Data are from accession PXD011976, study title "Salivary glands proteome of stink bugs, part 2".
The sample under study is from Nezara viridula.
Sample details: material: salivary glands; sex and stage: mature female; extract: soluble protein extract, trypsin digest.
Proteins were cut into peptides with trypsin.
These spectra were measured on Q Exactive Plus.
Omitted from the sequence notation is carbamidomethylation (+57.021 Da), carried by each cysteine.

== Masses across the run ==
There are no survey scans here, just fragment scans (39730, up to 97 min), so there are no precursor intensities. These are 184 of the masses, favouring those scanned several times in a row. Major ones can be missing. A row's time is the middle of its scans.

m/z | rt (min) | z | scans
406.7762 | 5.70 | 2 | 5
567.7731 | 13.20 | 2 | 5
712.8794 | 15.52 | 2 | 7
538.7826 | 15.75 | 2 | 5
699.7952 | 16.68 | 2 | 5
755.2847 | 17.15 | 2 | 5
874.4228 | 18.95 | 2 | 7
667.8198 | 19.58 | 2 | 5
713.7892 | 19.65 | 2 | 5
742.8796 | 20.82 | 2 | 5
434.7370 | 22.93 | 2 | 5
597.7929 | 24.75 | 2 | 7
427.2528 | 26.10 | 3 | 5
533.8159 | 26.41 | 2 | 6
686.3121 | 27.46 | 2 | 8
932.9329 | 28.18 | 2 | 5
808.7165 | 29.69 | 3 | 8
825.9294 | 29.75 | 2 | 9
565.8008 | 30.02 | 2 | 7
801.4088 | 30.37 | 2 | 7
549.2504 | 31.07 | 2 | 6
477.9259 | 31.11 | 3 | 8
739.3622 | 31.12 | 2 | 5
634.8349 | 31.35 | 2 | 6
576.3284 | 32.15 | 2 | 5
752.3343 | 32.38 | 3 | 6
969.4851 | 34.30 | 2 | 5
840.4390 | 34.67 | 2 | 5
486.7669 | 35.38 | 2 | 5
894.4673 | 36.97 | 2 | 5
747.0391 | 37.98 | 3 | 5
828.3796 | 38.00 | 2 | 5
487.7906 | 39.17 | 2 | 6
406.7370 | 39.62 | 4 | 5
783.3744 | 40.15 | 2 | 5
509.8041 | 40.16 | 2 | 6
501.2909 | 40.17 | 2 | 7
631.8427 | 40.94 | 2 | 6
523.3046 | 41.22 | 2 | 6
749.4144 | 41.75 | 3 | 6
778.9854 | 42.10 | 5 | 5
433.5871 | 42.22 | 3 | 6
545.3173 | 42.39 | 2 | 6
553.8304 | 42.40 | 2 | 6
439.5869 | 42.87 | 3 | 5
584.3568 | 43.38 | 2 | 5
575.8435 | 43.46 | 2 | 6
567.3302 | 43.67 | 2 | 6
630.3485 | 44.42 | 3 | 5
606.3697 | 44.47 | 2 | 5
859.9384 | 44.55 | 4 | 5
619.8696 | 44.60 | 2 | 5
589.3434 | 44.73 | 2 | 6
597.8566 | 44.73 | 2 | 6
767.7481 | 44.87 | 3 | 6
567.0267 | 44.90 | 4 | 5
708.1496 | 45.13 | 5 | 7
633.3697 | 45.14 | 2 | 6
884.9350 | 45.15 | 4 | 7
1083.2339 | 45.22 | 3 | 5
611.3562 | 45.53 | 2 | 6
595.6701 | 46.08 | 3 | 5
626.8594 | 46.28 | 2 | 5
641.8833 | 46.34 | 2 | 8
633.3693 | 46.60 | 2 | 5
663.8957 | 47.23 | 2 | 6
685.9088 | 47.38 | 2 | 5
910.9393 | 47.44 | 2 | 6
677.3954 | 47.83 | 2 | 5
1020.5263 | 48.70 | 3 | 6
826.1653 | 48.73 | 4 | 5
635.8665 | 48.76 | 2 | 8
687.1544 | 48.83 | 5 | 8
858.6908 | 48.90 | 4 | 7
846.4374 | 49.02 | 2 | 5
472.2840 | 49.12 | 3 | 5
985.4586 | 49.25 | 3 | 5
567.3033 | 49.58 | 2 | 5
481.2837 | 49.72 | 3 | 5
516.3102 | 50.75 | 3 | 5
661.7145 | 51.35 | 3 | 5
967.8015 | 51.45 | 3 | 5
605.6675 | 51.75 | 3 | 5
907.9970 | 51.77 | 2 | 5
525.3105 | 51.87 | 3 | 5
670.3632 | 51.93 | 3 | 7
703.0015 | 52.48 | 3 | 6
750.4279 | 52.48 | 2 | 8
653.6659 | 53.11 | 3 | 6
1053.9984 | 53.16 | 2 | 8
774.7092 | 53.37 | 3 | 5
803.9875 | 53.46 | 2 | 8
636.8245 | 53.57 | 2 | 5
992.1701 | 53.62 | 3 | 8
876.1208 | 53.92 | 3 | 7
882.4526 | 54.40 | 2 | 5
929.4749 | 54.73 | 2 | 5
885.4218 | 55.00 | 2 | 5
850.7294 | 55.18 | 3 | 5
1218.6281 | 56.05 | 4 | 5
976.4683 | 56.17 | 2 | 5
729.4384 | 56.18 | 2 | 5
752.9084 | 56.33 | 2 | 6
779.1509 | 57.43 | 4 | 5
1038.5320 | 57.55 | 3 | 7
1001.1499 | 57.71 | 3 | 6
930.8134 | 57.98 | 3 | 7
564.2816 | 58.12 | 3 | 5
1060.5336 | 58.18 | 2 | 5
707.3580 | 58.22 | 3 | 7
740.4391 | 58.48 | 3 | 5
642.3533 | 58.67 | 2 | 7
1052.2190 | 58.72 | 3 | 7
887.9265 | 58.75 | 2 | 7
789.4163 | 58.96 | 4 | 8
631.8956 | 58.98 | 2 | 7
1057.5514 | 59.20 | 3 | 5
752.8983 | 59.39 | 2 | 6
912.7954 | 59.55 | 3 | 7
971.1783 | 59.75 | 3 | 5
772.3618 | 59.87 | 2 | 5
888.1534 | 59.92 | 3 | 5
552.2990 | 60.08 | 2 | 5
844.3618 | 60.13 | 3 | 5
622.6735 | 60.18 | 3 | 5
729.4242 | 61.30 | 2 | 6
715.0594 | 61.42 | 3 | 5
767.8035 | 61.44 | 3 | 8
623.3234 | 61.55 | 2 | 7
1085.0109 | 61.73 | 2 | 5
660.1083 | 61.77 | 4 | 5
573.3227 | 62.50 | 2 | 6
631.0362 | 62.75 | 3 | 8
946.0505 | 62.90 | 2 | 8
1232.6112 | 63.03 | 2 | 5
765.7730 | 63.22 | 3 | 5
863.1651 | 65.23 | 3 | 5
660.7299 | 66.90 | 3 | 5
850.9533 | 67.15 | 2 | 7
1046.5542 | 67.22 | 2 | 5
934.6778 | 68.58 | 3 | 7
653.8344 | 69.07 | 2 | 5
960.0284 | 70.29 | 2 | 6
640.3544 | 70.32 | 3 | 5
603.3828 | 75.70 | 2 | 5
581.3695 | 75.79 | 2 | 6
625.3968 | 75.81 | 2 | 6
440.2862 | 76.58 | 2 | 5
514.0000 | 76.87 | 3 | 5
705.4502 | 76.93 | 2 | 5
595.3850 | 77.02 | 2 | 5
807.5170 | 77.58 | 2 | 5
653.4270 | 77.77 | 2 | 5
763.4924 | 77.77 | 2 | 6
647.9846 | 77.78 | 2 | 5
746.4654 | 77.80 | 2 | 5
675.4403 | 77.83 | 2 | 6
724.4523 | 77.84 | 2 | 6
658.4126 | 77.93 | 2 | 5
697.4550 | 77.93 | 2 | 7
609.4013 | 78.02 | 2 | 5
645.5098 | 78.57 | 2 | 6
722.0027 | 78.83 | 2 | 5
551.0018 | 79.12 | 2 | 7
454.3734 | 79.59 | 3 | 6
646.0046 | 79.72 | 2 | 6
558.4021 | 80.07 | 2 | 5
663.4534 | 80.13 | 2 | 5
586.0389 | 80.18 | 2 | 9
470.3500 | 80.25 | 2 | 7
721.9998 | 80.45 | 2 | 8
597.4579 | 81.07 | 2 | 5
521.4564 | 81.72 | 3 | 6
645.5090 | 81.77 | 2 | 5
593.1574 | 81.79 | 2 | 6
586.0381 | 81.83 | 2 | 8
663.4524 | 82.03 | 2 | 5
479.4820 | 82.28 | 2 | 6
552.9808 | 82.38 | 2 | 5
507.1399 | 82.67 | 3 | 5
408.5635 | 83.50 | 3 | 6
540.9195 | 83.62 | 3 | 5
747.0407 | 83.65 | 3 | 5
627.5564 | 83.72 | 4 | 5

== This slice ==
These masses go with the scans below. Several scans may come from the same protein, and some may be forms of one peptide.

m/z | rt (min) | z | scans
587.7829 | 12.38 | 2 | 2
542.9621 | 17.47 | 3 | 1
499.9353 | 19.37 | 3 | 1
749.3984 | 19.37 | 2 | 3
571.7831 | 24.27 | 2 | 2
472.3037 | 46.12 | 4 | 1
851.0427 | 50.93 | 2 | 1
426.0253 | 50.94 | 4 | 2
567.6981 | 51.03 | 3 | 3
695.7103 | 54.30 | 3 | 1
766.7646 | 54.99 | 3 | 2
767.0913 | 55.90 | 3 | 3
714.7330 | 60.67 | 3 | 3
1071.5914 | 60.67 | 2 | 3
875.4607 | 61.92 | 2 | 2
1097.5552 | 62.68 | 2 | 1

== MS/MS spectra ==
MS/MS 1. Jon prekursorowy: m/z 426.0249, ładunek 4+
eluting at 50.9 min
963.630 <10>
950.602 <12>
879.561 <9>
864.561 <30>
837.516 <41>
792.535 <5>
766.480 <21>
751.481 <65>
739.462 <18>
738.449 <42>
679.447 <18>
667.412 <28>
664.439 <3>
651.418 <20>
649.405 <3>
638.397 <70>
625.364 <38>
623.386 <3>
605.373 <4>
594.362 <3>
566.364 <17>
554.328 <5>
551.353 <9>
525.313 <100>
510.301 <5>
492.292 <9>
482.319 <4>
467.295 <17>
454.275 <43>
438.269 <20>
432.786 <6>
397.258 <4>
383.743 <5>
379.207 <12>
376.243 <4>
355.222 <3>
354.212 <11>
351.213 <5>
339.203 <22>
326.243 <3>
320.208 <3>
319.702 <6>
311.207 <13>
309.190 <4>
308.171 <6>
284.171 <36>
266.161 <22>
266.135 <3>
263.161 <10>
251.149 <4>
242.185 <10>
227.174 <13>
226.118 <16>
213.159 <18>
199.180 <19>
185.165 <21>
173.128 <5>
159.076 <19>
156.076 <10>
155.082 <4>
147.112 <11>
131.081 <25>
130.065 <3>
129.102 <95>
Proposed peptide: ASLKPGAIVILLAGLHK (near certain)
Protein: Large ribosomal subunit protein eL6 (NEZAVI_LOCUS12975, A0A9P0HM39)
Marked peaks: 129.10 -> y1-H2O, 131.08 -> a2, 147.11 -> y1, 155.08 -> int(PG), 159.08 -> b2, 185.17 -> int(IV-CO), 199.18 -> int(IL-CO), 213.16 -> int(IV), 226.12 -> int(PGA), 227.17 -> int(IL), 242.19 -> int(LK), 251.15 -> int(LH), 263.16 -> y5²⁺, 266.16 -> y2-H2O, 284.17 -> y2, 308.17 -> int(GLH), 319.70 -> y6²⁺, 326.24 -> int(IVI), 339.20 -> int(PGAI), 354.21 -> int(KPGA), 376.24 -> y7²⁺, 379.21 -> int(AGLH), 397.26 -> y3, 432.79 -> y8²⁺, 438.27 -> int(PGAIV), 454.28 -> y4, 467.30 -> b10-NH3²⁺, 482.32 -> y9²⁺, 525.31 -> y5, 551.35 -> int(PGAIVI), 554.33 -> b6, 625.36 -> b7, 638.40 -> y6, 651.42 -> y13²⁺, 738.45 -> b8, 751.48 -> y7, 837.52 -> b9, 864.56 -> y8, 950.60 -> b10, 963.63 -> y9

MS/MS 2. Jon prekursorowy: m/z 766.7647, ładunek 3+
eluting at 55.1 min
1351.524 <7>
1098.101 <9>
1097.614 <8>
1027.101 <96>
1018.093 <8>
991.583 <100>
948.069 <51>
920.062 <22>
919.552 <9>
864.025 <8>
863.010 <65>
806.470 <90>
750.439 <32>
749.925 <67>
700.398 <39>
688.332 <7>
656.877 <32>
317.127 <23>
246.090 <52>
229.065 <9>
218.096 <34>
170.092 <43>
Proposed peptide: NMASGLLLVSGPFSLNGVPLRR (very likely)
Protein: Large ribosomal subunit protein eL6 (NEZAVI_LOCUS12975, A0A9P0HM39)
Marked peaks: 218.10 -> a2, 229.07 -> b2-NH3, 246.09 -> b2, 317.13 -> b3, 656.88 -> y12²⁺, 700.40 -> y13²⁺, 749.93 -> y14²⁺, 806.47 -> y15²⁺, 863.01 -> y16²⁺, 919.55 -> y17²⁺, 948.07 -> y18²⁺, 991.58 -> y19²⁺, 1018.09 -> y20-H2O²⁺, 1027.10 -> y20²⁺

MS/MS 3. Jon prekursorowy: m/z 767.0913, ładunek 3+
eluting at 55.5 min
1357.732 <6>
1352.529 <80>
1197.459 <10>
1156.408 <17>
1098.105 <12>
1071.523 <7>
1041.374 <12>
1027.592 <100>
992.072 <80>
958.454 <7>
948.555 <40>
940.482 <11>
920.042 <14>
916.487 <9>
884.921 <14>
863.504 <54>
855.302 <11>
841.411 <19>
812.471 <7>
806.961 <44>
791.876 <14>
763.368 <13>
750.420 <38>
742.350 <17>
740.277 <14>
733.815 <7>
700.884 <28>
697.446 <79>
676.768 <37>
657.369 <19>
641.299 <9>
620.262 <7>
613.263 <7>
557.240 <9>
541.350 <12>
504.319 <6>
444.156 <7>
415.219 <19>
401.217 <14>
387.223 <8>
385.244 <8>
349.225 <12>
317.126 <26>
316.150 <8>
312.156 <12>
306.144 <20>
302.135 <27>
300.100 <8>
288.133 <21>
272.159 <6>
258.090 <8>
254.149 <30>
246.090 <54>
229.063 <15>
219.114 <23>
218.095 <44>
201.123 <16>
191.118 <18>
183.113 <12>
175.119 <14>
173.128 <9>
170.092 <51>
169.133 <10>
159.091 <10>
Against scan 2, the neutral mass is about 0.98 Da heavier. Shared peaks include scan 2's b2 and b3. Shifted by that mass, divided by the ion's charge: scan 2's y12²⁺ to 657.37, y13²⁺ to 700.88, y14²⁺ to 750.42, y15²⁺ to 806.96, y16²⁺ to 863.50.
Proposed peptide: NMASGLLLVSGPFSLN[Deamidated]GVPLRR (near certain)
Protein: Large ribosomal subunit protein eL6 (NEZAVI_LOCUS12975, A0A9P0HM39)
Marked peaks: 173.13 -> int(SL-CO), 175.12 -> y1, 183.11 -> int(SL-H2O), 201.12 -> int(SL), 218.10 -> a2, 229.06 -> b2-NH3, 246.09 -> b2, 254.15 -> int(GVP), 300.10 -> b3-NH3, 316.15 -> int(SLN[Deamidated]), 317.13 -> b3, 349.23 -> y6²⁺, 444.16 -> b5-NH3, 541.35 -> y4, 557.24 -> b6-NH3, 657.37 -> y12²⁺, 697.45 -> y6, 700.88 -> y13²⁺, 750.42 -> y14²⁺, 806.96 -> y15²⁺, 812.47 -> y7, 863.50 -> y16²⁺, 920.04 -> y17²⁺, 948.56 -> y18²⁺, 992.07 -> y19²⁺, 1027.59 -> y20²⁺

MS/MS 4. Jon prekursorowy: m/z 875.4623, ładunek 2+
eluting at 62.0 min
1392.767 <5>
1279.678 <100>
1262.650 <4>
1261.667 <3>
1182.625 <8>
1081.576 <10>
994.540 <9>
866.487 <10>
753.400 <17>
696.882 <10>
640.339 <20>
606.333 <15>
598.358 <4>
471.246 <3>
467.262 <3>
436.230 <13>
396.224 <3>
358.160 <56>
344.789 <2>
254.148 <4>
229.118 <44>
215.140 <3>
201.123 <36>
Proposed peptide: DLELPTSQLFGIFNR (near certain)
Protein: RNA cytidine acetyltransferase (NEZAVI_LOCUS2800, A0A9P0GZG0)
Marked peaks: 201.12 -> a2, 229.12 -> b2, 358.16 -> b3, 436.23 -> y3, 471.25 -> b4, 606.33 -> y5, 640.34 -> y11²⁺, 696.88 -> y12²⁺, 753.40 -> y6, 866.49 -> y7, 994.54 -> y8, 1081.58 -> y9, 1182.63 -> y10, 1261.67 -> y11-H2O, 1262.65 -> y11-NH3, 1279.68 -> y11, 1392.77 -> y12

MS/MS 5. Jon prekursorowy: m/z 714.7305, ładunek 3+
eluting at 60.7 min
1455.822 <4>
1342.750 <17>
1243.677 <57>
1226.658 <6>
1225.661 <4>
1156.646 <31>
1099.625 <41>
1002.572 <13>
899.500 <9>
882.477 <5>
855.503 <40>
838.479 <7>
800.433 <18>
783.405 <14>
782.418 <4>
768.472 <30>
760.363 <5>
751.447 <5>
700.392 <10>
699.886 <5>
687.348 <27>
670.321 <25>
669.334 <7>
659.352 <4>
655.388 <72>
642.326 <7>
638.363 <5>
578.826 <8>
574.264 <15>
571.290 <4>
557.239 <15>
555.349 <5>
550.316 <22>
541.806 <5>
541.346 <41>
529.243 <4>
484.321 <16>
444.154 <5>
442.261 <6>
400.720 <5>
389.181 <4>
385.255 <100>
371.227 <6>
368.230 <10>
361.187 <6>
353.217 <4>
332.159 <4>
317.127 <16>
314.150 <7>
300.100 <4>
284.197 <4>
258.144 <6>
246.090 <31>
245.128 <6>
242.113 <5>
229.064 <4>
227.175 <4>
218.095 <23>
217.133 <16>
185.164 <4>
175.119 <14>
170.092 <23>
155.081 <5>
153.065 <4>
Compared with scan 2, this peptide measures about 156.10 Da lighter. Recurring here: scan 2's b2 and b3. Moved by the same mass, divided by the ion's charge: scan 2's y12²⁺ to 578.83 (y11²⁺ here).
Proposed peptide: NMASGLLLVSGPFSLNGVPLR (near certain)
Protein: Large ribosomal subunit protein eL6 (NEZAVI_LOCUS12975, A0A9P0HM39)
Marked peaks: 155.08 -> int(GP), 175.12 -> y1, 217.13 -> int(PF-CO), 218.10 -> a2, 227.18 -> int(LL), 229.06 -> b2-NH3, 242.11 -> int(SGP), 245.13 -> int(PF), 246.09 -> b2, 258.14 -> int(SGL), 284.20 -> int(GLL), 300.10 -> b3-NH3, 314.15 -> int(PFS-H2O), 317.13 -> b3, 332.16 -> int(PFS), 368.23 -> y3-NH3, 371.23 -> int(SGLL), 385.26 -> y3, 389.18 -> int(SGPF), 444.15 -> b5-NH3, 484.32 -> y4, 541.35 -> y5, 541.81 -> y10-NH3²⁺, 550.32 -> y10²⁺, 557.24 -> b6-NH3, 574.26 -> b6, 578.83 -> y11²⁺, 638.36 -> y6-NH3, 655.39 -> y6, 659.35 -> a7, 669.33 -> b7-H2O, 670.32 -> b7-NH3, 687.35 -> b7, 751.45 -> y7-NH3, 768.47 -> y7, 782.42 -> b8-H2O, 783.41 -> b8-NH3, 800.43 -> b8, 838.48 -> y8-NH3, 855.50 -> y8, 882.48 -> b9-NH3, 899.50 -> b9, 1002.57 -> y9, 1099.63 -> y10, 1156.65 -> y11, 1225.66 -> y12-H2O, 1226.66 -> y12-NH3, 1243.68 -> y12, 1342.75 -> y13, 1455.82 -> y14

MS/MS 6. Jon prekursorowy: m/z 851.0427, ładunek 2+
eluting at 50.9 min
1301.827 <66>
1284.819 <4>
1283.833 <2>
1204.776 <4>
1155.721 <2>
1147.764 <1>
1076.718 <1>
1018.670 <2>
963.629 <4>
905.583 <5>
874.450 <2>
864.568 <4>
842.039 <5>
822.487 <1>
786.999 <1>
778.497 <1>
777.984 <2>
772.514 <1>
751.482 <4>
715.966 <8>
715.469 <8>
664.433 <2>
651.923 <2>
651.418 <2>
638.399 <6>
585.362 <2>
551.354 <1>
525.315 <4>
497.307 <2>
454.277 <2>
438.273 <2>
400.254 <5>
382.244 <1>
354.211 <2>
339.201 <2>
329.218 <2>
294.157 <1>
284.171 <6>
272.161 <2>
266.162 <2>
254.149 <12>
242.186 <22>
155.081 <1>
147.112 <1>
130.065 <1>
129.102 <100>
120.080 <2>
The same neutral mass as scan 1, in a different charge state and at about the same time. Recurring here: scan 1's y2, y4, y5, y6, y7, y8, y9 and y13²⁺.
Proposed peptide: ASLKPGAIVILLAGLHK (near certain)
Protein: Large ribosomal subunit protein eL6 (NEZAVI_LOCUS12975, A0A9P0HM39)
Marked peaks: 129.10 -> y1-H2O, 147.11 -> y1, 155.08 -> int(PG), 242.19 -> int(LK), 254.15 -> b3-H2O, 266.16 -> y2-H2O, 272.16 -> b3, 284.17 -> y2, 329.22 -> int(SLK), 339.20 -> int(PGAI), 354.21 -> int(KPGA), 382.24 -> b4-H2O, 400.25 -> b4, 438.27 -> int(PGAIV), 454.28 -> y4, 497.31 -> b5, 525.32 -> y5, 551.35 -> int(PGAIVI), 638.40 -> y6, 651.42 -> y13²⁺, 651.92 -> y13²⁺+i, 715.47 -> y14²⁺, 715.97 -> y14²⁺+i, 751.48 -> y7, 777.98 -> b16²⁺, 842.04 -> precursor-H2O²⁺, 864.57 -> y8, 963.63 -> y9, 1076.72 -> y10, 1147.76 -> y11, 1204.78 -> y12, 1301.83 -> y13

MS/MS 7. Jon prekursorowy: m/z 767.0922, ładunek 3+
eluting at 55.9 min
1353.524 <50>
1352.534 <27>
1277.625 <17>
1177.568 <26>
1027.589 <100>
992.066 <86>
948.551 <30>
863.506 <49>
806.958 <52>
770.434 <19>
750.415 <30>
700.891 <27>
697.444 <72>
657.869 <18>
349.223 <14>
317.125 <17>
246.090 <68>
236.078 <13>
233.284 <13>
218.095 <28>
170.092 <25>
The same precursor as scan 3 and at about the same time. The peaks in common include that scan's y6²⁺, y13²⁺, y14²⁺, y15²⁺, y16²⁺, y18²⁺, y19²⁺ and y20²⁺.
Proposed peptide: NMASGLLLVSGPFSLN[Deamidated]GVPLRR (very likely)
Protein: Large ribosomal subunit protein eL6 (NEZAVI_LOCUS12975, A0A9P0HM39)
Marked peaks: 218.10 -> a2, 246.09 -> b2, 317.13 -> b3, 349.22 -> y6²⁺, 697.44 -> y6, 700.89 -> y13²⁺, 750.42 -> y14²⁺, 806.96 -> y15²⁺, 863.51 -> y16²⁺, 948.55 -> y18²⁺, 992.07 -> y19²⁺, 1027.59 -> y20²⁺

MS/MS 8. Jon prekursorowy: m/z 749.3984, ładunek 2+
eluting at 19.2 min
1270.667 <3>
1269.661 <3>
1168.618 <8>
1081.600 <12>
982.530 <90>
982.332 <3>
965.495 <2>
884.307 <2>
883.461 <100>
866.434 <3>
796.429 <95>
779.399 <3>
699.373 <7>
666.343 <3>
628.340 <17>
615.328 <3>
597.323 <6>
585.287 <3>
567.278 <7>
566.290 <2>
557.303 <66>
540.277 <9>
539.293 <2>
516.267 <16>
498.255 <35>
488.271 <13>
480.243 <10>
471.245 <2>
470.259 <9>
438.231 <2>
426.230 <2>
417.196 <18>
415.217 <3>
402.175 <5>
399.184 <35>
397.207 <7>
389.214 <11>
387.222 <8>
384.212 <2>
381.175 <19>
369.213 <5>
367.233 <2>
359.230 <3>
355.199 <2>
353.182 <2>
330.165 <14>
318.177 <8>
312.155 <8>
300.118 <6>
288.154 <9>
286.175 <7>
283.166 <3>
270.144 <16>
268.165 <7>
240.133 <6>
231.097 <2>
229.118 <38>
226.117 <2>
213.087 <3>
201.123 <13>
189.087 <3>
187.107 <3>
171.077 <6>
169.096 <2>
Proposed peptide: VETSVVSPAAPAAGNK (near certain)
Protein: Large ribosomal subunit protein eL6 (NEZAVI_LOCUS12975, A0A9P0HM39)
Marked peaks: 169.10 -> int(PA), 171.08 -> int(TS-H2O), 187.11 -> int(SV), 189.09 -> int(TS), 201.12 -> a2, 213.09 -> int(ET-H2O), 229.12 -> b2, 231.10 -> int(ET), 240.13 -> int(PAA), 268.17 -> int(SVV-H2O), 270.14 -> int(TSV-H2O), 286.18 -> int(SVV), 288.15 -> int(TSV), 312.16 -> b3-H2O, 318.18 -> y3, 330.17 -> b3, 355.20 -> int(VSPA), 387.22 -> int(TSVV), 389.21 -> y4, 399.18 -> b4-H2O, 417.20 -> b4, 488.27 -> a5, 498.26 -> b5-H2O, 516.27 -> b5, 540.28 -> y6-NH3, 557.30 -> y6, 597.32 -> b6-H2O, 615.33 -> b6, 628.34 -> y7, 699.37 -> y8, 779.40 -> y9-NH3, 796.43 -> y9, 866.43 -> y10-NH3, 883.46 -> y10, 965.50 -> y11-NH3, 982.53 -> y11, 1081.60 -> y12, 1168.62 -> y13

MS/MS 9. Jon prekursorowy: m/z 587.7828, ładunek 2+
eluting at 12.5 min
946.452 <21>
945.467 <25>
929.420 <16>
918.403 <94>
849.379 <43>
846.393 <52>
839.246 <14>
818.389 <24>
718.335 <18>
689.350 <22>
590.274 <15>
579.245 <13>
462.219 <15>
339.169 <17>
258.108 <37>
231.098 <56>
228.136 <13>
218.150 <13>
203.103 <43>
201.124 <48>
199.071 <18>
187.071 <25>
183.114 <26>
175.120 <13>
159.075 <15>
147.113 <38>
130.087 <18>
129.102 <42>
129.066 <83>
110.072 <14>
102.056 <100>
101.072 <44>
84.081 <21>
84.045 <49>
Proposed peptide: EVQEVQEEGK (near certain)
Protein: Calponin-homology (CH) domain-containing protein (NEZAVI_LOCUS5764, A0A9P0EB34)
Marked peaks: 84.05 -> Imm-E-H2O, 84.08 -> Imm-K-NH3, 101.07 -> Imm-Q, 102.06 -> a1, 129.10 -> y1-H2O, 130.09 -> y1-NH3, 147.11 -> y1, 201.12 -> a2, 339.17 -> b3-H2O, 462.22 -> y4, 590.27 -> y5, 689.35 -> y6, 818.39 -> y7, 929.42 -> y8-NH3, 946.45 -> y8

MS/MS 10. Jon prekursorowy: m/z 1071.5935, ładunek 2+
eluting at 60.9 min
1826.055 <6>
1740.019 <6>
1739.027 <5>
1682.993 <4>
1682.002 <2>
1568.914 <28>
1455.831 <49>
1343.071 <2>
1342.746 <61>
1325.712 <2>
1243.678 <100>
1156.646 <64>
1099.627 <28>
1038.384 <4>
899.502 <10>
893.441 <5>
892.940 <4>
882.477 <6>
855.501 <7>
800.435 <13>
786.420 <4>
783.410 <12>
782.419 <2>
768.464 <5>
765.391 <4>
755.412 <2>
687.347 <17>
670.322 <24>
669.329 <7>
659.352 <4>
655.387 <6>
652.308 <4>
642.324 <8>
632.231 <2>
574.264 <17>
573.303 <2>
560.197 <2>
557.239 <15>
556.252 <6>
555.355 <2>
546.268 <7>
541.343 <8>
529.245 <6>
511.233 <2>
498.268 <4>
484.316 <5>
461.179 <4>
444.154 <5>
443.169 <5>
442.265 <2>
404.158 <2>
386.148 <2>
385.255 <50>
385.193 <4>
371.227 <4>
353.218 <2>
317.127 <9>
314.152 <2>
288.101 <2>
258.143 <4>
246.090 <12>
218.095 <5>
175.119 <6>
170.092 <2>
The same neutral mass as scan 5, at another charge and at about the same time. Shared peaks include scan 5's y6, y7, y8, y10, y11, y12, y13 and y14.
Proposed peptide: NMASGLLLVSGPFSLNGVPLR (near certain)
Protein: Large ribosomal subunit protein eL6 (NEZAVI_LOCUS12975, A0A9P0HM39)
Marked peaks: 175.12 -> y1, 218.10 -> a2, 246.09 -> b2, 258.14 -> int(SGL), 317.13 -> b3, 371.23 -> int(SGLL), 385.26 -> y3, 386.15 -> b4-H2O, 404.16 -> b4, 443.17 -> b5-H2O, 444.15 -> b5-NH3, 461.18 -> b5, 541.34 -> y5, 546.27 -> a6, 556.25 -> b6-H2O, 557.24 -> b6-NH3, 574.26 -> b6, 655.39 -> y6, 659.35 -> a7, 669.33 -> b7-H2O, 670.32 -> b7-NH3, 687.35 -> b7, 768.46 -> y7, 782.42 -> b8-H2O, 783.41 -> b8-NH3, 800.44 -> b8, 855.50 -> y8, 882.48 -> b9-NH3, 899.50 -> b9, 1099.63 -> y10, 1156.65 -> y11, 1243.68 -> y12, 1325.71 -> y13-NH3, 1342.75 -> y13, 1455.83 -> y14, 1568.91 -> y15, 1682.00 -> y16, 1739.03 -> y17, 1740.02 -> y17+i, 1826.06 -> y18

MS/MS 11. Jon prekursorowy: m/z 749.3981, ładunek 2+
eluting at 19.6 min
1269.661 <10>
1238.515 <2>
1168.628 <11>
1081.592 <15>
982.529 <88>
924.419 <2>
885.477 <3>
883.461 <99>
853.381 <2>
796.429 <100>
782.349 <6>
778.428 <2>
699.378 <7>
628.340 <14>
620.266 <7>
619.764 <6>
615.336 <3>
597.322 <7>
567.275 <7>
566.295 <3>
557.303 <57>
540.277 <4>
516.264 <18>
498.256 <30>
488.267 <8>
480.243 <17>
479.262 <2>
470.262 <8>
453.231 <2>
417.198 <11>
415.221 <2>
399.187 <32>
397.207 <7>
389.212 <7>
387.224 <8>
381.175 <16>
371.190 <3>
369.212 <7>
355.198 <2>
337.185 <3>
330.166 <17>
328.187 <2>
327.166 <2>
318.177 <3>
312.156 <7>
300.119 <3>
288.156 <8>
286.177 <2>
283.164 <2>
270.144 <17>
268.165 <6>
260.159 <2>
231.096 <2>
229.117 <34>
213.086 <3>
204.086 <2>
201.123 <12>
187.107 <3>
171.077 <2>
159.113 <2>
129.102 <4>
Same precursor as scan 8 and at about the same time. Shared peaks include scan 8's y6, y7, y8, y9, y10, y11, y12 and y13.
Proposed peptide: VETSVVSPAAPAAGNK (near certain)
Protein: Large ribosomal subunit protein eL6 (NEZAVI_LOCUS12975, A0A9P0HM39)
Marked peaks: 129.10 -> y1-H2O, 159.11 -> int(SV-CO), 187.11 -> int(SV), 201.12 -> a2, 213.09 -> int(ET-H2O), 229.12 -> b2, 231.10 -> int(ET), 268.17 -> int(SVV-H2O), 270.14 -> int(TSV-H2O), 286.18 -> int(SVV), 288.16 -> int(TSV), 312.16 -> b3-H2O, 318.18 -> y3, 327.17 -> int(SPAA), 330.17 -> b3, 337.19 -> int(PAAP), 355.20 -> int(VSPA), 387.22 -> int(TSVV), 389.21 -> y4, 399.19 -> b4-H2O, 417.20 -> b4, 479.26 -> int(PAAPAA), 488.27 -> a5, 498.26 -> b5-H2O, 516.26 -> b5, 540.28 -> y6-NH3, 557.30 -> y6, 597.32 -> b6-H2O, 615.34 -> b6, 628.34 -> y7, 699.38 -> y8, 796.43 -> y9, 883.46 -> y10, 982.53 -> y11, 1081.59 -> y12, 1168.63 -> y13

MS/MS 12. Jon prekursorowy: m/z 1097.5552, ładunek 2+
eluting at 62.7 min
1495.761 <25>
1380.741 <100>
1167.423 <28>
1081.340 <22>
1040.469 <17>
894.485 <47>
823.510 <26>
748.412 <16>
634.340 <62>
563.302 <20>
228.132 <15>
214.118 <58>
Proposed peptide: VNINEEDPFELFIASTDIK (very likely)
Protein: RNA cytidine acetyltransferase (NEZAVI_LOCUS2800, A0A9P0GZG0)
Marked peaks: 214.12 -> b2, 228.13 -> int(NI), 563.30 -> y5, 634.34 -> y6, 894.49 -> y8, 1040.47 -> b9-H2O, 1380.74 -> y12, 1495.76 -> y13

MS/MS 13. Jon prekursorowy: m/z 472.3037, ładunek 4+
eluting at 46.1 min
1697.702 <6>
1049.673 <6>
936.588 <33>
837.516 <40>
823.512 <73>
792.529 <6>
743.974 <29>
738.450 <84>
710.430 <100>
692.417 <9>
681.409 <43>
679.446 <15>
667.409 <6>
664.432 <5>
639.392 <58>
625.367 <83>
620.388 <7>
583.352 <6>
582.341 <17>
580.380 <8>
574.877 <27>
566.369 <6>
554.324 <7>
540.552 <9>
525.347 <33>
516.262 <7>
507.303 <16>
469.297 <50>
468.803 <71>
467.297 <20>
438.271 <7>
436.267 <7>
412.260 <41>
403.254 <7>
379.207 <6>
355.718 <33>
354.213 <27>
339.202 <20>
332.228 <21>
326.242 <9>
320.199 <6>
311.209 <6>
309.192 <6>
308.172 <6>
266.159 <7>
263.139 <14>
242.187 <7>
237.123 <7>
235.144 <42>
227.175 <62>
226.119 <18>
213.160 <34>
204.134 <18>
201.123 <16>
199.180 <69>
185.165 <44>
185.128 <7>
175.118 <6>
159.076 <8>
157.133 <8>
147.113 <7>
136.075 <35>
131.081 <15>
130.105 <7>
Against scan 6, this peptide measures about 185.11 Da heavier. Recurring here: that scan's y1. Moved by the same mass: that scan's y4 to 639.39 (y6 here), y5 to 710.43 (y7 here), y6 to 823.51 (y8 here), y7 to 936.59 (y9 here), y8 to 1049.67 (y10 here).
Proposed peptide: ASLKPGAIVILLAGLHKGK (near certain)
Protein: Large ribosomal subunit protein eL6 (NEZAVI_LOCUS12975, A0A9P0HM39)
Marked peaks: 131.08 -> a2, 147.11 -> y1, 157.13 -> int(AI-CO), 159.08 -> b2, 185.13 -> int(AI), 185.17 -> int(IV-CO), 199.18 -> int(IL-CO), 201.12 -> int(SL), 204.13 -> y2, 213.16 -> int(IV), 226.12 -> int(PGA), 227.18 -> int(IL), 235.14 -> y4²⁺, 242.19 -> int(LK), 266.16 -> int(HK), 308.17 -> int(GLH), 320.20 -> y6²⁺, 326.24 -> int(IVI), 332.23 -> y3, 339.20 -> int(PGAI), 354.21 -> int(KPGA), 355.72 -> y7²⁺, 379.21 -> int(AGLH), 412.26 -> y8²⁺, 436.27 -> int(GLHK), 438.27 -> int(PGAIV), 467.30 -> b10-NH3²⁺, 468.80 -> y9²⁺, 525.35 -> y10²⁺, 554.32 -> b6, 566.37 -> y11-NH3²⁺, 574.88 -> y11²⁺, 580.38 -> b12-NH3²⁺, 625.37 -> b7, 639.39 -> y6, 710.43 -> y7, 738.45 -> b8, 743.97 -> y15²⁺, 823.51 -> y8, 837.52 -> b9, 936.59 -> y9, 1049.67 -> y10

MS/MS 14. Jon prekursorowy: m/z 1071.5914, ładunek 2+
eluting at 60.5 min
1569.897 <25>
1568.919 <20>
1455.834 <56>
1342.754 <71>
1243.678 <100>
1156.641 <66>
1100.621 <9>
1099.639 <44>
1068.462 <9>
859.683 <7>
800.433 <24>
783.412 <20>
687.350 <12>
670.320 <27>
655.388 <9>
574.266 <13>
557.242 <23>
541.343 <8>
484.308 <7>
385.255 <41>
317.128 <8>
The same neutral mass as scan 5, in a different charge state and at about the same time. Shared peaks include that scan's y3, y5, y6, y10, y11, y12, y13 and y14.
Proposed peptide: NMASGLLLVSGPFSLNGVPLR (near certain)
Protein: Large ribosomal subunit protein eL6 (NEZAVI_LOCUS12975, A0A9P0HM39)
Marked peaks: 317.13 -> b3, 385.26 -> y3, 541.34 -> y5, 557.24 -> b6-NH3, 574.27 -> b6, 655.39 -> y6, 670.32 -> b7-NH3, 687.35 -> b7, 783.41 -> b8-NH3, 800.43 -> b8, 1099.64 -> y10, 1156.64 -> y11, 1243.68 -> y12, 1342.75 -> y13, 1455.83 -> y14, 1568.92 -> y15

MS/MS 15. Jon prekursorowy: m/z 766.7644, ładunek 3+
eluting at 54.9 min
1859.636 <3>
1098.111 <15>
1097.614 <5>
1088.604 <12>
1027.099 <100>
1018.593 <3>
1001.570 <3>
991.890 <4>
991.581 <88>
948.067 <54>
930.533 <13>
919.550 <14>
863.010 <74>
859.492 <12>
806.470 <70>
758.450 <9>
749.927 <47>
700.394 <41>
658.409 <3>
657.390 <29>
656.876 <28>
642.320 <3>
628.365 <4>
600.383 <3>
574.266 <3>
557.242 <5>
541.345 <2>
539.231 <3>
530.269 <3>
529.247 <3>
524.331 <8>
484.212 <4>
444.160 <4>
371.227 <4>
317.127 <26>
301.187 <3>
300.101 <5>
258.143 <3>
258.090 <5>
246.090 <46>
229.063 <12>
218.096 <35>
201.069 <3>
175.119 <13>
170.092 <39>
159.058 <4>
Same precursor as scan 2 and at about the same time. Shared peaks include scan 2's y13²⁺, y14²⁺, y15²⁺, y16²⁺, y17²⁺, y18²⁺, y19²⁺ and y20²⁺.
Proposed peptide: NMASGLLLVSGPFSLNGVPLRR (near certain)
Protein: Large ribosomal subunit protein eL6 (NEZAVI_LOCUS12975, A0A9P0HM39)
Marked peaks: 175.12 -> y1, 218.10 -> a2, 229.06 -> b2-NH3, 246.09 -> b2, 258.14 -> int(SGL), 300.10 -> b3-NH3, 317.13 -> b3, 371.23 -> int(SGLL), 524.33 -> y4-NH3, 557.24 -> b6-NH3, 574.27 -> b6, 628.37 -> y11²⁺, 656.88 -> y12²⁺, 700.39 -> y13²⁺, 749.93 -> y14²⁺, 806.47 -> y15²⁺, 863.01 -> y16²⁺, 919.55 -> y17²⁺, 948.07 -> y18²⁺, 991.58 -> y19²⁺, 1018.59 -> y20-NH3²⁺, 1027.10 -> y20²⁺

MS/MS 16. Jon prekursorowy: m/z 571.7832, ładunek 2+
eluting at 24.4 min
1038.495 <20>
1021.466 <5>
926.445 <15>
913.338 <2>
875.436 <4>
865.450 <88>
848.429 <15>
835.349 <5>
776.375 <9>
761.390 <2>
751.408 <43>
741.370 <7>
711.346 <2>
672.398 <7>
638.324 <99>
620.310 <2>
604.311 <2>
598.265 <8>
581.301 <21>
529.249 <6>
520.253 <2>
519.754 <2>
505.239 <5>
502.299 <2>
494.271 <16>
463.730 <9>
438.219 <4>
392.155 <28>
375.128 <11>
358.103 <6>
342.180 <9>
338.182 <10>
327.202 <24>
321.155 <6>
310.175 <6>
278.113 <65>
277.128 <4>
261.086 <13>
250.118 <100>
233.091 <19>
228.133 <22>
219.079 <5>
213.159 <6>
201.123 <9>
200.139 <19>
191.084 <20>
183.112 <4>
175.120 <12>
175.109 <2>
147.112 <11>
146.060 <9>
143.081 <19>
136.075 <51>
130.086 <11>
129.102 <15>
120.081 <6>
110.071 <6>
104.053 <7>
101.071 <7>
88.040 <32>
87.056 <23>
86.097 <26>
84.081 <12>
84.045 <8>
Proposed peptide: NYNLGSGVYR (near certain)
Protein: Large ribosomal subunit protein eL6 (NEZAVI_LOCUS12975, A0A9P0HM39)
Marked peaks: 86.10 -> Imm-L/I, 87.06 -> a1, 136.08 -> Imm-Y, 175.12 -> y1, 200.14 -> int(NL-CO), 228.13 -> int(NL), 250.12 -> a2, 261.09 -> b2-NH3, 278.11 -> b2, 321.16 -> y2-NH3, 338.18 -> y2, 375.13 -> b3-NH3, 392.16 -> b3, 494.27 -> y4, 505.24 -> b4, 581.30 -> y5, 620.31 -> y6-H2O, 638.32 -> y6, 751.41 -> y7, 848.43 -> y8-NH3, 865.45 -> y8

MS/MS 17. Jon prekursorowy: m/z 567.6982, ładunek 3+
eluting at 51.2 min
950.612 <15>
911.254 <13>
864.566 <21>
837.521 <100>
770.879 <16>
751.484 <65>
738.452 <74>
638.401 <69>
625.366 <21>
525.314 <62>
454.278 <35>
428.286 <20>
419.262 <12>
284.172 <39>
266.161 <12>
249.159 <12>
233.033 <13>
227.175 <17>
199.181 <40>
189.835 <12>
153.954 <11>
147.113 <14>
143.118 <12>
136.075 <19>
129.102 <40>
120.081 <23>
Same neutral mass as scan 6, at another charge and at about the same time. Recurring here: scan 6's y1, y2, y4, y5, y6, y7 and y8.
Proposed peptide: ASLKPGAIVILLAGLHK (near certain)
Protein: Large ribosomal subunit protein eL6 (NEZAVI_LOCUS12975, A0A9P0HM39)
Marked peaks: 129.10 -> y1-H2O, 147.11 -> y1, 199.18 -> int(IL-CO), 227.18 -> int(IL), 249.16 -> b5²⁺, 266.16 -> y2-H2O, 284.17 -> y2, 419.26 -> b9²⁺, 454.28 -> y4, 525.31 -> y5, 625.37 -> b7, 638.40 -> y6, 738.45 -> b8, 751.48 -> y7, 837.52 -> b9, 864.57 -> y8, 950.61 -> b10

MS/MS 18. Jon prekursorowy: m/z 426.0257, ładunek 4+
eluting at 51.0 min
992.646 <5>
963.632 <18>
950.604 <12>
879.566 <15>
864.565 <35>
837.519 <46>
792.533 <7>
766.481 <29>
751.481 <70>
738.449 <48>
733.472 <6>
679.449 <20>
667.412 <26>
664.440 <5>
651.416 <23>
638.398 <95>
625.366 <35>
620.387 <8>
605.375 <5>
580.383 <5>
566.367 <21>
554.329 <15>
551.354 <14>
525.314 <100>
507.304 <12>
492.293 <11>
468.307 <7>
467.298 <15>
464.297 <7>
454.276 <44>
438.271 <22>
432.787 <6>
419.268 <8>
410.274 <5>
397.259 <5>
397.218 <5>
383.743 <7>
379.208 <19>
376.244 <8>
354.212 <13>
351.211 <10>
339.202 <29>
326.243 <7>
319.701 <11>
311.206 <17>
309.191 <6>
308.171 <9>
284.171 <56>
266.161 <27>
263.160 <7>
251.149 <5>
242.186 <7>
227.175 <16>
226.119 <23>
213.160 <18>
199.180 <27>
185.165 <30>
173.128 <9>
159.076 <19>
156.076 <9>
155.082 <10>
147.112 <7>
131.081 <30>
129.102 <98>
Same neutral mass as scan 17, in a different charge state and at about the same time. Recurring here: scan 17's b10, y1, y2, y4, y5, y6, y7 and y8.
Proposed peptide: ASLKPGAIVILLAGLHK (near certain)
Protein: Large ribosomal subunit protein eL6 (NEZAVI_LOCUS12975, A0A9P0HM39)
Marked peaks: 129.10 -> y1-H2O, 131.08 -> a2, 147.11 -> y1, 155.08 -> int(PG), 159.08 -> b2, 185.17 -> int(IV-CO), 199.18 -> int(IL-CO), 213.16 -> int(IV), 226.12 -> int(PGA), 227.18 -> int(IL), 242.19 -> int(LK), 251.15 -> int(LH), 263.16 -> y5²⁺, 266.16 -> y2-H2O, 284.17 -> y2, 308.17 -> int(GLH), 319.70 -> y6²⁺, 326.24 -> int(IVI), 339.20 -> int(PGAI), 354.21 -> int(KPGA), 376.24 -> y7²⁺, 379.21 -> int(AGLH), 397.26 -> y3, 432.79 -> y8²⁺, 438.27 -> int(PGAIV), 454.28 -> y4, 525.31 -> y5, 551.35 -> int(PGAIVI), 554.33 -> b6, 625.37 -> b7, 638.40 -> y6, 651.42 -> y13²⁺, 738.45 -> b8, 751.48 -> y7, 837.52 -> b9, 864.57 -> y8, 950.60 -> b10, 963.63 -> y9

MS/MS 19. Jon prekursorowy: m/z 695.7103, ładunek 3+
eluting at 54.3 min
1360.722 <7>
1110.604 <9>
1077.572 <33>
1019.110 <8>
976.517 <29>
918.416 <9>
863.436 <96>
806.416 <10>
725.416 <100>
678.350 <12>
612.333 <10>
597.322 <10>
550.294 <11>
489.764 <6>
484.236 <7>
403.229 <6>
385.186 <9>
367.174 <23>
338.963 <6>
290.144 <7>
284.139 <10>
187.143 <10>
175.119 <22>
Proposed peptide: KPTGDLIPWTIGQQFLDR (near certain)
Protein: RNA cytidine acetyltransferase (NEZAVI_LOCUS2800, A0A9P0GZG0)
Marked peaks: 175.12 -> y1, 284.14 -> int(PW), 290.14 -> y2, 367.17 -> int(PWT-H2O), 385.19 -> int(PWT), 403.23 -> y3, 484.24 -> int(PTGDL), 550.29 -> y4, 597.32 -> int(PTGDLI), 612.33 -> b6, 678.35 -> y5, 725.42 -> b7, 806.42 -> y6, 863.44 -> y7, 976.52 -> y8, 1077.57 -> y9

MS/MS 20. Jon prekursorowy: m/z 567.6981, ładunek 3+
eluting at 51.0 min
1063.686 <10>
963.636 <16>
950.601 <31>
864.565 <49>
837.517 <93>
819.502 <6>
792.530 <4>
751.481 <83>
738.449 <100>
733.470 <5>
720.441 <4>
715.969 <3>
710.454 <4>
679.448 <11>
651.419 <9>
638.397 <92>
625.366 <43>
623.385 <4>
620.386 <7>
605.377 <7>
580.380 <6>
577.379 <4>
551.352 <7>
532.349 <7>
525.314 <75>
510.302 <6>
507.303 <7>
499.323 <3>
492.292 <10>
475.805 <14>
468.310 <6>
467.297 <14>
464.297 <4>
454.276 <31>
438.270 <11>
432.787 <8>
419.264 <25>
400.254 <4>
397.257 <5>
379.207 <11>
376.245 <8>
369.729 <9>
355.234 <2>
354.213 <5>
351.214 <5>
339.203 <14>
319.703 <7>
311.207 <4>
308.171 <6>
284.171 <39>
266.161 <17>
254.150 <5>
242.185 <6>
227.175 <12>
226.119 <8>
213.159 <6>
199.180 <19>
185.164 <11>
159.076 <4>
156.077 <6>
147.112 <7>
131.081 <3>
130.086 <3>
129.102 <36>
Same precursor as scan 17 and at about the same time. The peaks in common include scan 17's b10, y1, y2, y4, y5, y6, y7 and y8.
Proposed peptide: ASLKPGAIVILLAGLHK (near certain)
Protein: Large ribosomal subunit protein eL6 (NEZAVI_LOCUS12975, A0A9P0HM39)
Marked peaks: 129.10 -> y1-H2O, 130.09 -> y1-NH3, 131.08 -> a2, 147.11 -> y1, 159.08 -> b2, 185.16 -> int(IV-CO), 199.18 -> int(IL-CO), 213.16 -> int(IV), 226.12 -> int(PGA), 227.18 -> int(IL), 242.19 -> int(LK), 254.15 -> b3-H2O, 266.16 -> y2-H2O, 284.17 -> y2, 308.17 -> int(GLH), 319.70 -> y6²⁺, 339.20 -> int(PGAI), 354.21 -> int(KPGA), 355.23 -> int(LLAG), 369.73 -> b8²⁺, 376.25 -> y7²⁺, 379.21 -> int(AGLH), 397.26 -> y3, 400.25 -> b4, 419.26 -> b9²⁺, 432.79 -> y8²⁺, 438.27 -> int(PGAIV), 454.28 -> y4, 475.81 -> b10²⁺, 525.31 -> y5, 532.35 -> b11²⁺, 551.35 -> int(PGAIVI), 580.38 -> b12-NH3²⁺, 625.37 -> b7, 638.40 -> y6, 651.42 -> y13²⁺, 710.45 -> a8, 720.44 -> b8-H2O, 738.45 -> b8, 751.48 -> y7, 819.50 -> b9-H2O, 837.52 -> b9, 864.57 -> y8, 950.60 -> b10, 963.64 -> y9, 1063.69 -> b11

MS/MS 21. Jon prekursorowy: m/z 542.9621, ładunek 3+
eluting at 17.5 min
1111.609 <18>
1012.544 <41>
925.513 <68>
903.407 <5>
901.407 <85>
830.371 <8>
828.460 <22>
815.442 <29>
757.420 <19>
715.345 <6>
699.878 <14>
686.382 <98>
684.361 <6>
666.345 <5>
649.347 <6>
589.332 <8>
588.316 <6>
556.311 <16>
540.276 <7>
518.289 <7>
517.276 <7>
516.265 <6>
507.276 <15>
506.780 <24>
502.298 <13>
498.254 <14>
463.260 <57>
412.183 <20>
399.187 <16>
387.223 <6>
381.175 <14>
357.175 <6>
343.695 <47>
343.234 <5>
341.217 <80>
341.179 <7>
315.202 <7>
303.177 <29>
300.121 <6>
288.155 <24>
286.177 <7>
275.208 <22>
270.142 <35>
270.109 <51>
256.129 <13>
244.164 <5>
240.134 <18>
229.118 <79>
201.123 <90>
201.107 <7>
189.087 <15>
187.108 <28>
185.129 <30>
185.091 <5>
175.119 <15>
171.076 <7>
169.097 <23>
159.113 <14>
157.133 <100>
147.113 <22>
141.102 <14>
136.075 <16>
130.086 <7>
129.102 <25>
Against scan 8, the neutral mass is about 129.08 Da heavier. Recurring here: that scan's b2 and b5. Shifted by that mass: that scan's y4 to 518.29 (y5 here), y6 to 686.38 (y7 here), y7 to 757.42 (y8 here), y8 to 828.46 (y9 here), y9 to 925.51 (y10 here).
Proposed peptide: VETSVVSPAAPAAGN[Deamidated]KK (very likely)
Protein: Large ribosomal subunit protein eL6 (NEZAVI_LOCUS12975, A0A9P0HM39)
Marked peaks: 129.10 -> y1-H2O, 130.09 -> y1-NH3, 141.10 -> int(PA-CO), 147.11 -> y1, 169.10 -> int(PA), 171.08 -> int(TS-H2O), 185.09 -> int(SP), 187.11 -> y3-NH3²⁺, 189.09 -> int(TS), 201.12 -> a2, 229.12 -> b2, 240.13 -> int(PAA), 256.13 -> int(SPA), 275.21 -> y2, 286.18 -> int(SVV), 288.16 -> int(TSV), 343.70 -> y7²⁺, 387.22 -> int(TSVV), 399.19 -> b4-H2O, 412.18 -> int(PAAGN[Deamidated]), 463.26 -> y10²⁺, 498.25 -> b5-H2O, 506.78 -> y11²⁺, 516.27 -> b5, 518.29 -> y5, 540.28 -> int(PAAGN[Deamidated]K), 556.31 -> y12²⁺, 589.33 -> y6, 649.35 -> y14²⁺, 684.36 -> b7-H2O, 686.38 -> y7, 699.88 -> y15²⁺, 757.42 -> y8, 828.46 -> y9, 925.51 -> y10, 1012.54 -> y11, 1111.61 -> y12

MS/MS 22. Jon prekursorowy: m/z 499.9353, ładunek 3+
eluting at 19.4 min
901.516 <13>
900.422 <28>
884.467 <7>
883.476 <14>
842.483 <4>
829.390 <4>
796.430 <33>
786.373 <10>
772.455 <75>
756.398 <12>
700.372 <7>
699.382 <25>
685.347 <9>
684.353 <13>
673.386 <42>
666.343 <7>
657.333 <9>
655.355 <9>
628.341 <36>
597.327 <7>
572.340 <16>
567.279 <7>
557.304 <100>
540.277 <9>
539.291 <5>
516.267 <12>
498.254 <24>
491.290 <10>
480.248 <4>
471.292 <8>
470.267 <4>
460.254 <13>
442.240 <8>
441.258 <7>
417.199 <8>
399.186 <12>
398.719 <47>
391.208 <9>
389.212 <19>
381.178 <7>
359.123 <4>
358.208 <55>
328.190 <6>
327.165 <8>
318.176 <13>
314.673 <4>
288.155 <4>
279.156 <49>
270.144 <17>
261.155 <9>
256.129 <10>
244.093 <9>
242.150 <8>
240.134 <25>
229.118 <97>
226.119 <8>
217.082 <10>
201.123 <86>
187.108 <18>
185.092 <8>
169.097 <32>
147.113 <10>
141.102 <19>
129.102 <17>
The same neutral mass as scan 8, in a different charge state and at about the same time. Shared peaks include scan 8's b4, b5, y3, y4, y6, y7, y8 and y9.
Proposed peptide: VETSVVSPAAPAAGNK (near certain)
Protein: Large ribosomal subunit protein eL6 (NEZAVI_LOCUS12975, A0A9P0HM39)
Marked peaks: 129.10 -> y1-H2O, 141.10 -> int(PA-CO), 147.11 -> y1, 169.10 -> int(PA), 185.09 -> int(SP), 187.11 -> int(SV), 201.12 -> a2, 229.12 -> b2, 240.13 -> int(PAA), 256.13 -> int(SPA), 261.16 -> y2, 270.14 -> int(TSV-H2O), 279.16 -> y6²⁺, 288.16 -> int(TSV), 314.67 -> y7²⁺, 318.18 -> y3, 327.17 -> int(SPAA), 389.21 -> y4, 398.72 -> y9²⁺, 399.19 -> b4-H2O, 417.20 -> b4, 442.24 -> y10²⁺, 460.25 -> y5, 498.25 -> b5-H2O, 516.27 -> b5, 540.28 -> y6-NH3, 557.30 -> y6, 597.33 -> b6-H2O, 628.34 -> y7, 684.35 -> b7-H2O, 699.38 -> y8, 796.43 -> y9
Apparently also in the isolation window: VEVTTLPNK/2 at m/z 500.79, with 358.21 -> y3, 471.29 -> y4, 572.34 -> y5, 673.39 -> y6, 772.46 -> y7

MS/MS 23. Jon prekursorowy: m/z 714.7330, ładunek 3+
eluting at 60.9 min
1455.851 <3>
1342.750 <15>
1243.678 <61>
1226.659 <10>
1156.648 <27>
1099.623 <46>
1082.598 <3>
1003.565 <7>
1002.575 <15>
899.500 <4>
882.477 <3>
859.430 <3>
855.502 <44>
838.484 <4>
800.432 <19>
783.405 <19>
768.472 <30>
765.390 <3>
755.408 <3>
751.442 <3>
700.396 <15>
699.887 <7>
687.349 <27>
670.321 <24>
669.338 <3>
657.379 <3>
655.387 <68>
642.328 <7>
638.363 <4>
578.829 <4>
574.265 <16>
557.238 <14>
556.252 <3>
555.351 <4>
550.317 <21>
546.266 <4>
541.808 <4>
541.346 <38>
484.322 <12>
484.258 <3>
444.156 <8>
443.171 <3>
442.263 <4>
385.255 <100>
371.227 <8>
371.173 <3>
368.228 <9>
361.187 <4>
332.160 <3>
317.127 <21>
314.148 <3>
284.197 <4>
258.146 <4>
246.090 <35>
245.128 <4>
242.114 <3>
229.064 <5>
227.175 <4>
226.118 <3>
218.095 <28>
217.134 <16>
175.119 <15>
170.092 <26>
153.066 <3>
The same neutral mass as scan 10, at another charge and at about the same time. Recurring here: scan 10's y5, y6, y7, y8, y10, y11, y12 and y13.
Proposed peptide: NMASGLLLVSGPFSLNGVPLR (near certain)
Protein: Large ribosomal subunit protein eL6 (NEZAVI_LOCUS12975, A0A9P0HM39)
Marked peaks: 175.12 -> y1, 217.13 -> int(PF-CO), 218.10 -> a2, 227.18 -> int(LL), 229.06 -> b2-NH3, 242.11 -> int(SGP), 245.13 -> int(PF), 246.09 -> b2, 258.15 -> int(SGL), 284.20 -> int(GLL), 314.15 -> int(PFS-H2O), 317.13 -> b3, 332.16 -> int(PFS), 368.23 -> y3-NH3, 371.23 -> int(SGLL), 385.26 -> y3, 443.17 -> b5-H2O, 444.16 -> b5-NH3, 484.32 -> y4, 541.35 -> y5, 541.81 -> y10-NH3²⁺, 546.27 -> a6, 550.32 -> y10²⁺, 556.25 -> b6-H2O, 557.24 -> b6-NH3, 574.27 -> b6, 578.83 -> y11²⁺, 638.36 -> y6-NH3, 655.39 -> y6, 669.34 -> b7-H2O, 670.32 -> b7-NH3, 687.35 -> b7, 751.44 -> y7-NH3, 768.47 -> y7, 783.41 -> b8-NH3, 800.43 -> b8, 838.48 -> y8-NH3, 855.50 -> y8, 882.48 -> b9-NH3, 899.50 -> b9, 1002.58 -> y9, 1082.60 -> y10-NH3, 1099.62 -> y10, 1156.65 -> y11, 1226.66 -> y12-NH3, 1243.68 -> y12, 1342.75 -> y13

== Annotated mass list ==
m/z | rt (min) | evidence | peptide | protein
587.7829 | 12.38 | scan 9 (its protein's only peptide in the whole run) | EVQEVQEEGK | Calponin-homology (CH) domain-containing protein (A0A9P0EB34) (rests on one peptide)
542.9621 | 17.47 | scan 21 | VETSVVSPAAPAAGN[Deamidated]KK | Large ribosomal subunit protein eL6 (A0A9P0HM39)
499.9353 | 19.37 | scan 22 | VETSVVSPAAPAAGNK | Large ribosomal subunit protein eL6 (A0A9P0HM39)
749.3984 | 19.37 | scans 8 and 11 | VETSVVSPAAPAAGNK | Large ribosomal subunit protein eL6 (A0A9P0HM39)
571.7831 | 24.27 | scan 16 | NYNLGSGVYR | Large ribosomal subunit protein eL6 (A0A9P0HM39)
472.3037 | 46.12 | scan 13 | ASLKPGAIVILLAGLHKGK | Large ribosomal subunit protein eL6 (A0A9P0HM39)
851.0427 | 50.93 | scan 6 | ASLKPGAIVILLAGLHK | Large ribosomal subunit protein eL6 (A0A9P0HM39)
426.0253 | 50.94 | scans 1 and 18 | ASLKPGAIVILLAGLHK | Large ribosomal subunit protein eL6 (A0A9P0HM39)
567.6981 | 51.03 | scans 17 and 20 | ASLKPGAIVILLAGLHK | Large ribosomal subunit protein eL6 (A0A9P0HM39)
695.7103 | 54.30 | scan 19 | KPTGDLIPWTIGQQFLDR | RNA cytidine acetyltransferase (A0A9P0GZG0)
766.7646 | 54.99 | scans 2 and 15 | NMASGLLLVSGPFSLNGVPLRR | Large ribosomal subunit protein eL6 (A0A9P0HM39)
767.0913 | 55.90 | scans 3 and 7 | NMASGLLLVSGPFSLN[Deamidated]GVPLRR | Large ribosomal subunit protein eL6 (A0A9P0HM39)
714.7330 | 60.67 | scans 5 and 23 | NMASGLLLVSGPFSLNGVPLR | Large ribosomal subunit protein eL6 (A0A9P0HM39)
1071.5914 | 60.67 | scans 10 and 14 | NMASGLLLVSGPFSLNGVPLR | Large ribosomal subunit protein eL6 (A0A9P0HM39)
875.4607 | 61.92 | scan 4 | DLELPTSQLFGIFNR | RNA cytidine acetyltransferase (A0A9P0GZG0)
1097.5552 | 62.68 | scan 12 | VNINEEDPFELFIASTDIK | RNA cytidine acetyltransferase (A0A9P0GZG0)

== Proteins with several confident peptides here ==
- Scans 1, 2, 3, 5, 6, 7, 8, 10, 11, 13, 14, 15, 16, 17, 18, 20, 21, 22 and 23: 7 peptides of Large ribosomal subunit protein eL6 (NEZAVI_LOCUS12975, A0A9P0HM39). These scans cover residues 2-18, 29-38, 118-136 and 143-164 of its 267 residues.
- Scans 4, 12 and 19: 3 peptides of RNA cytidine acetyltransferase (NEZAVI_LOCUS2800, A0A9P0GZG0). These scans cover residues 85-103, 586-603 and 865-879 of its 1005 residues.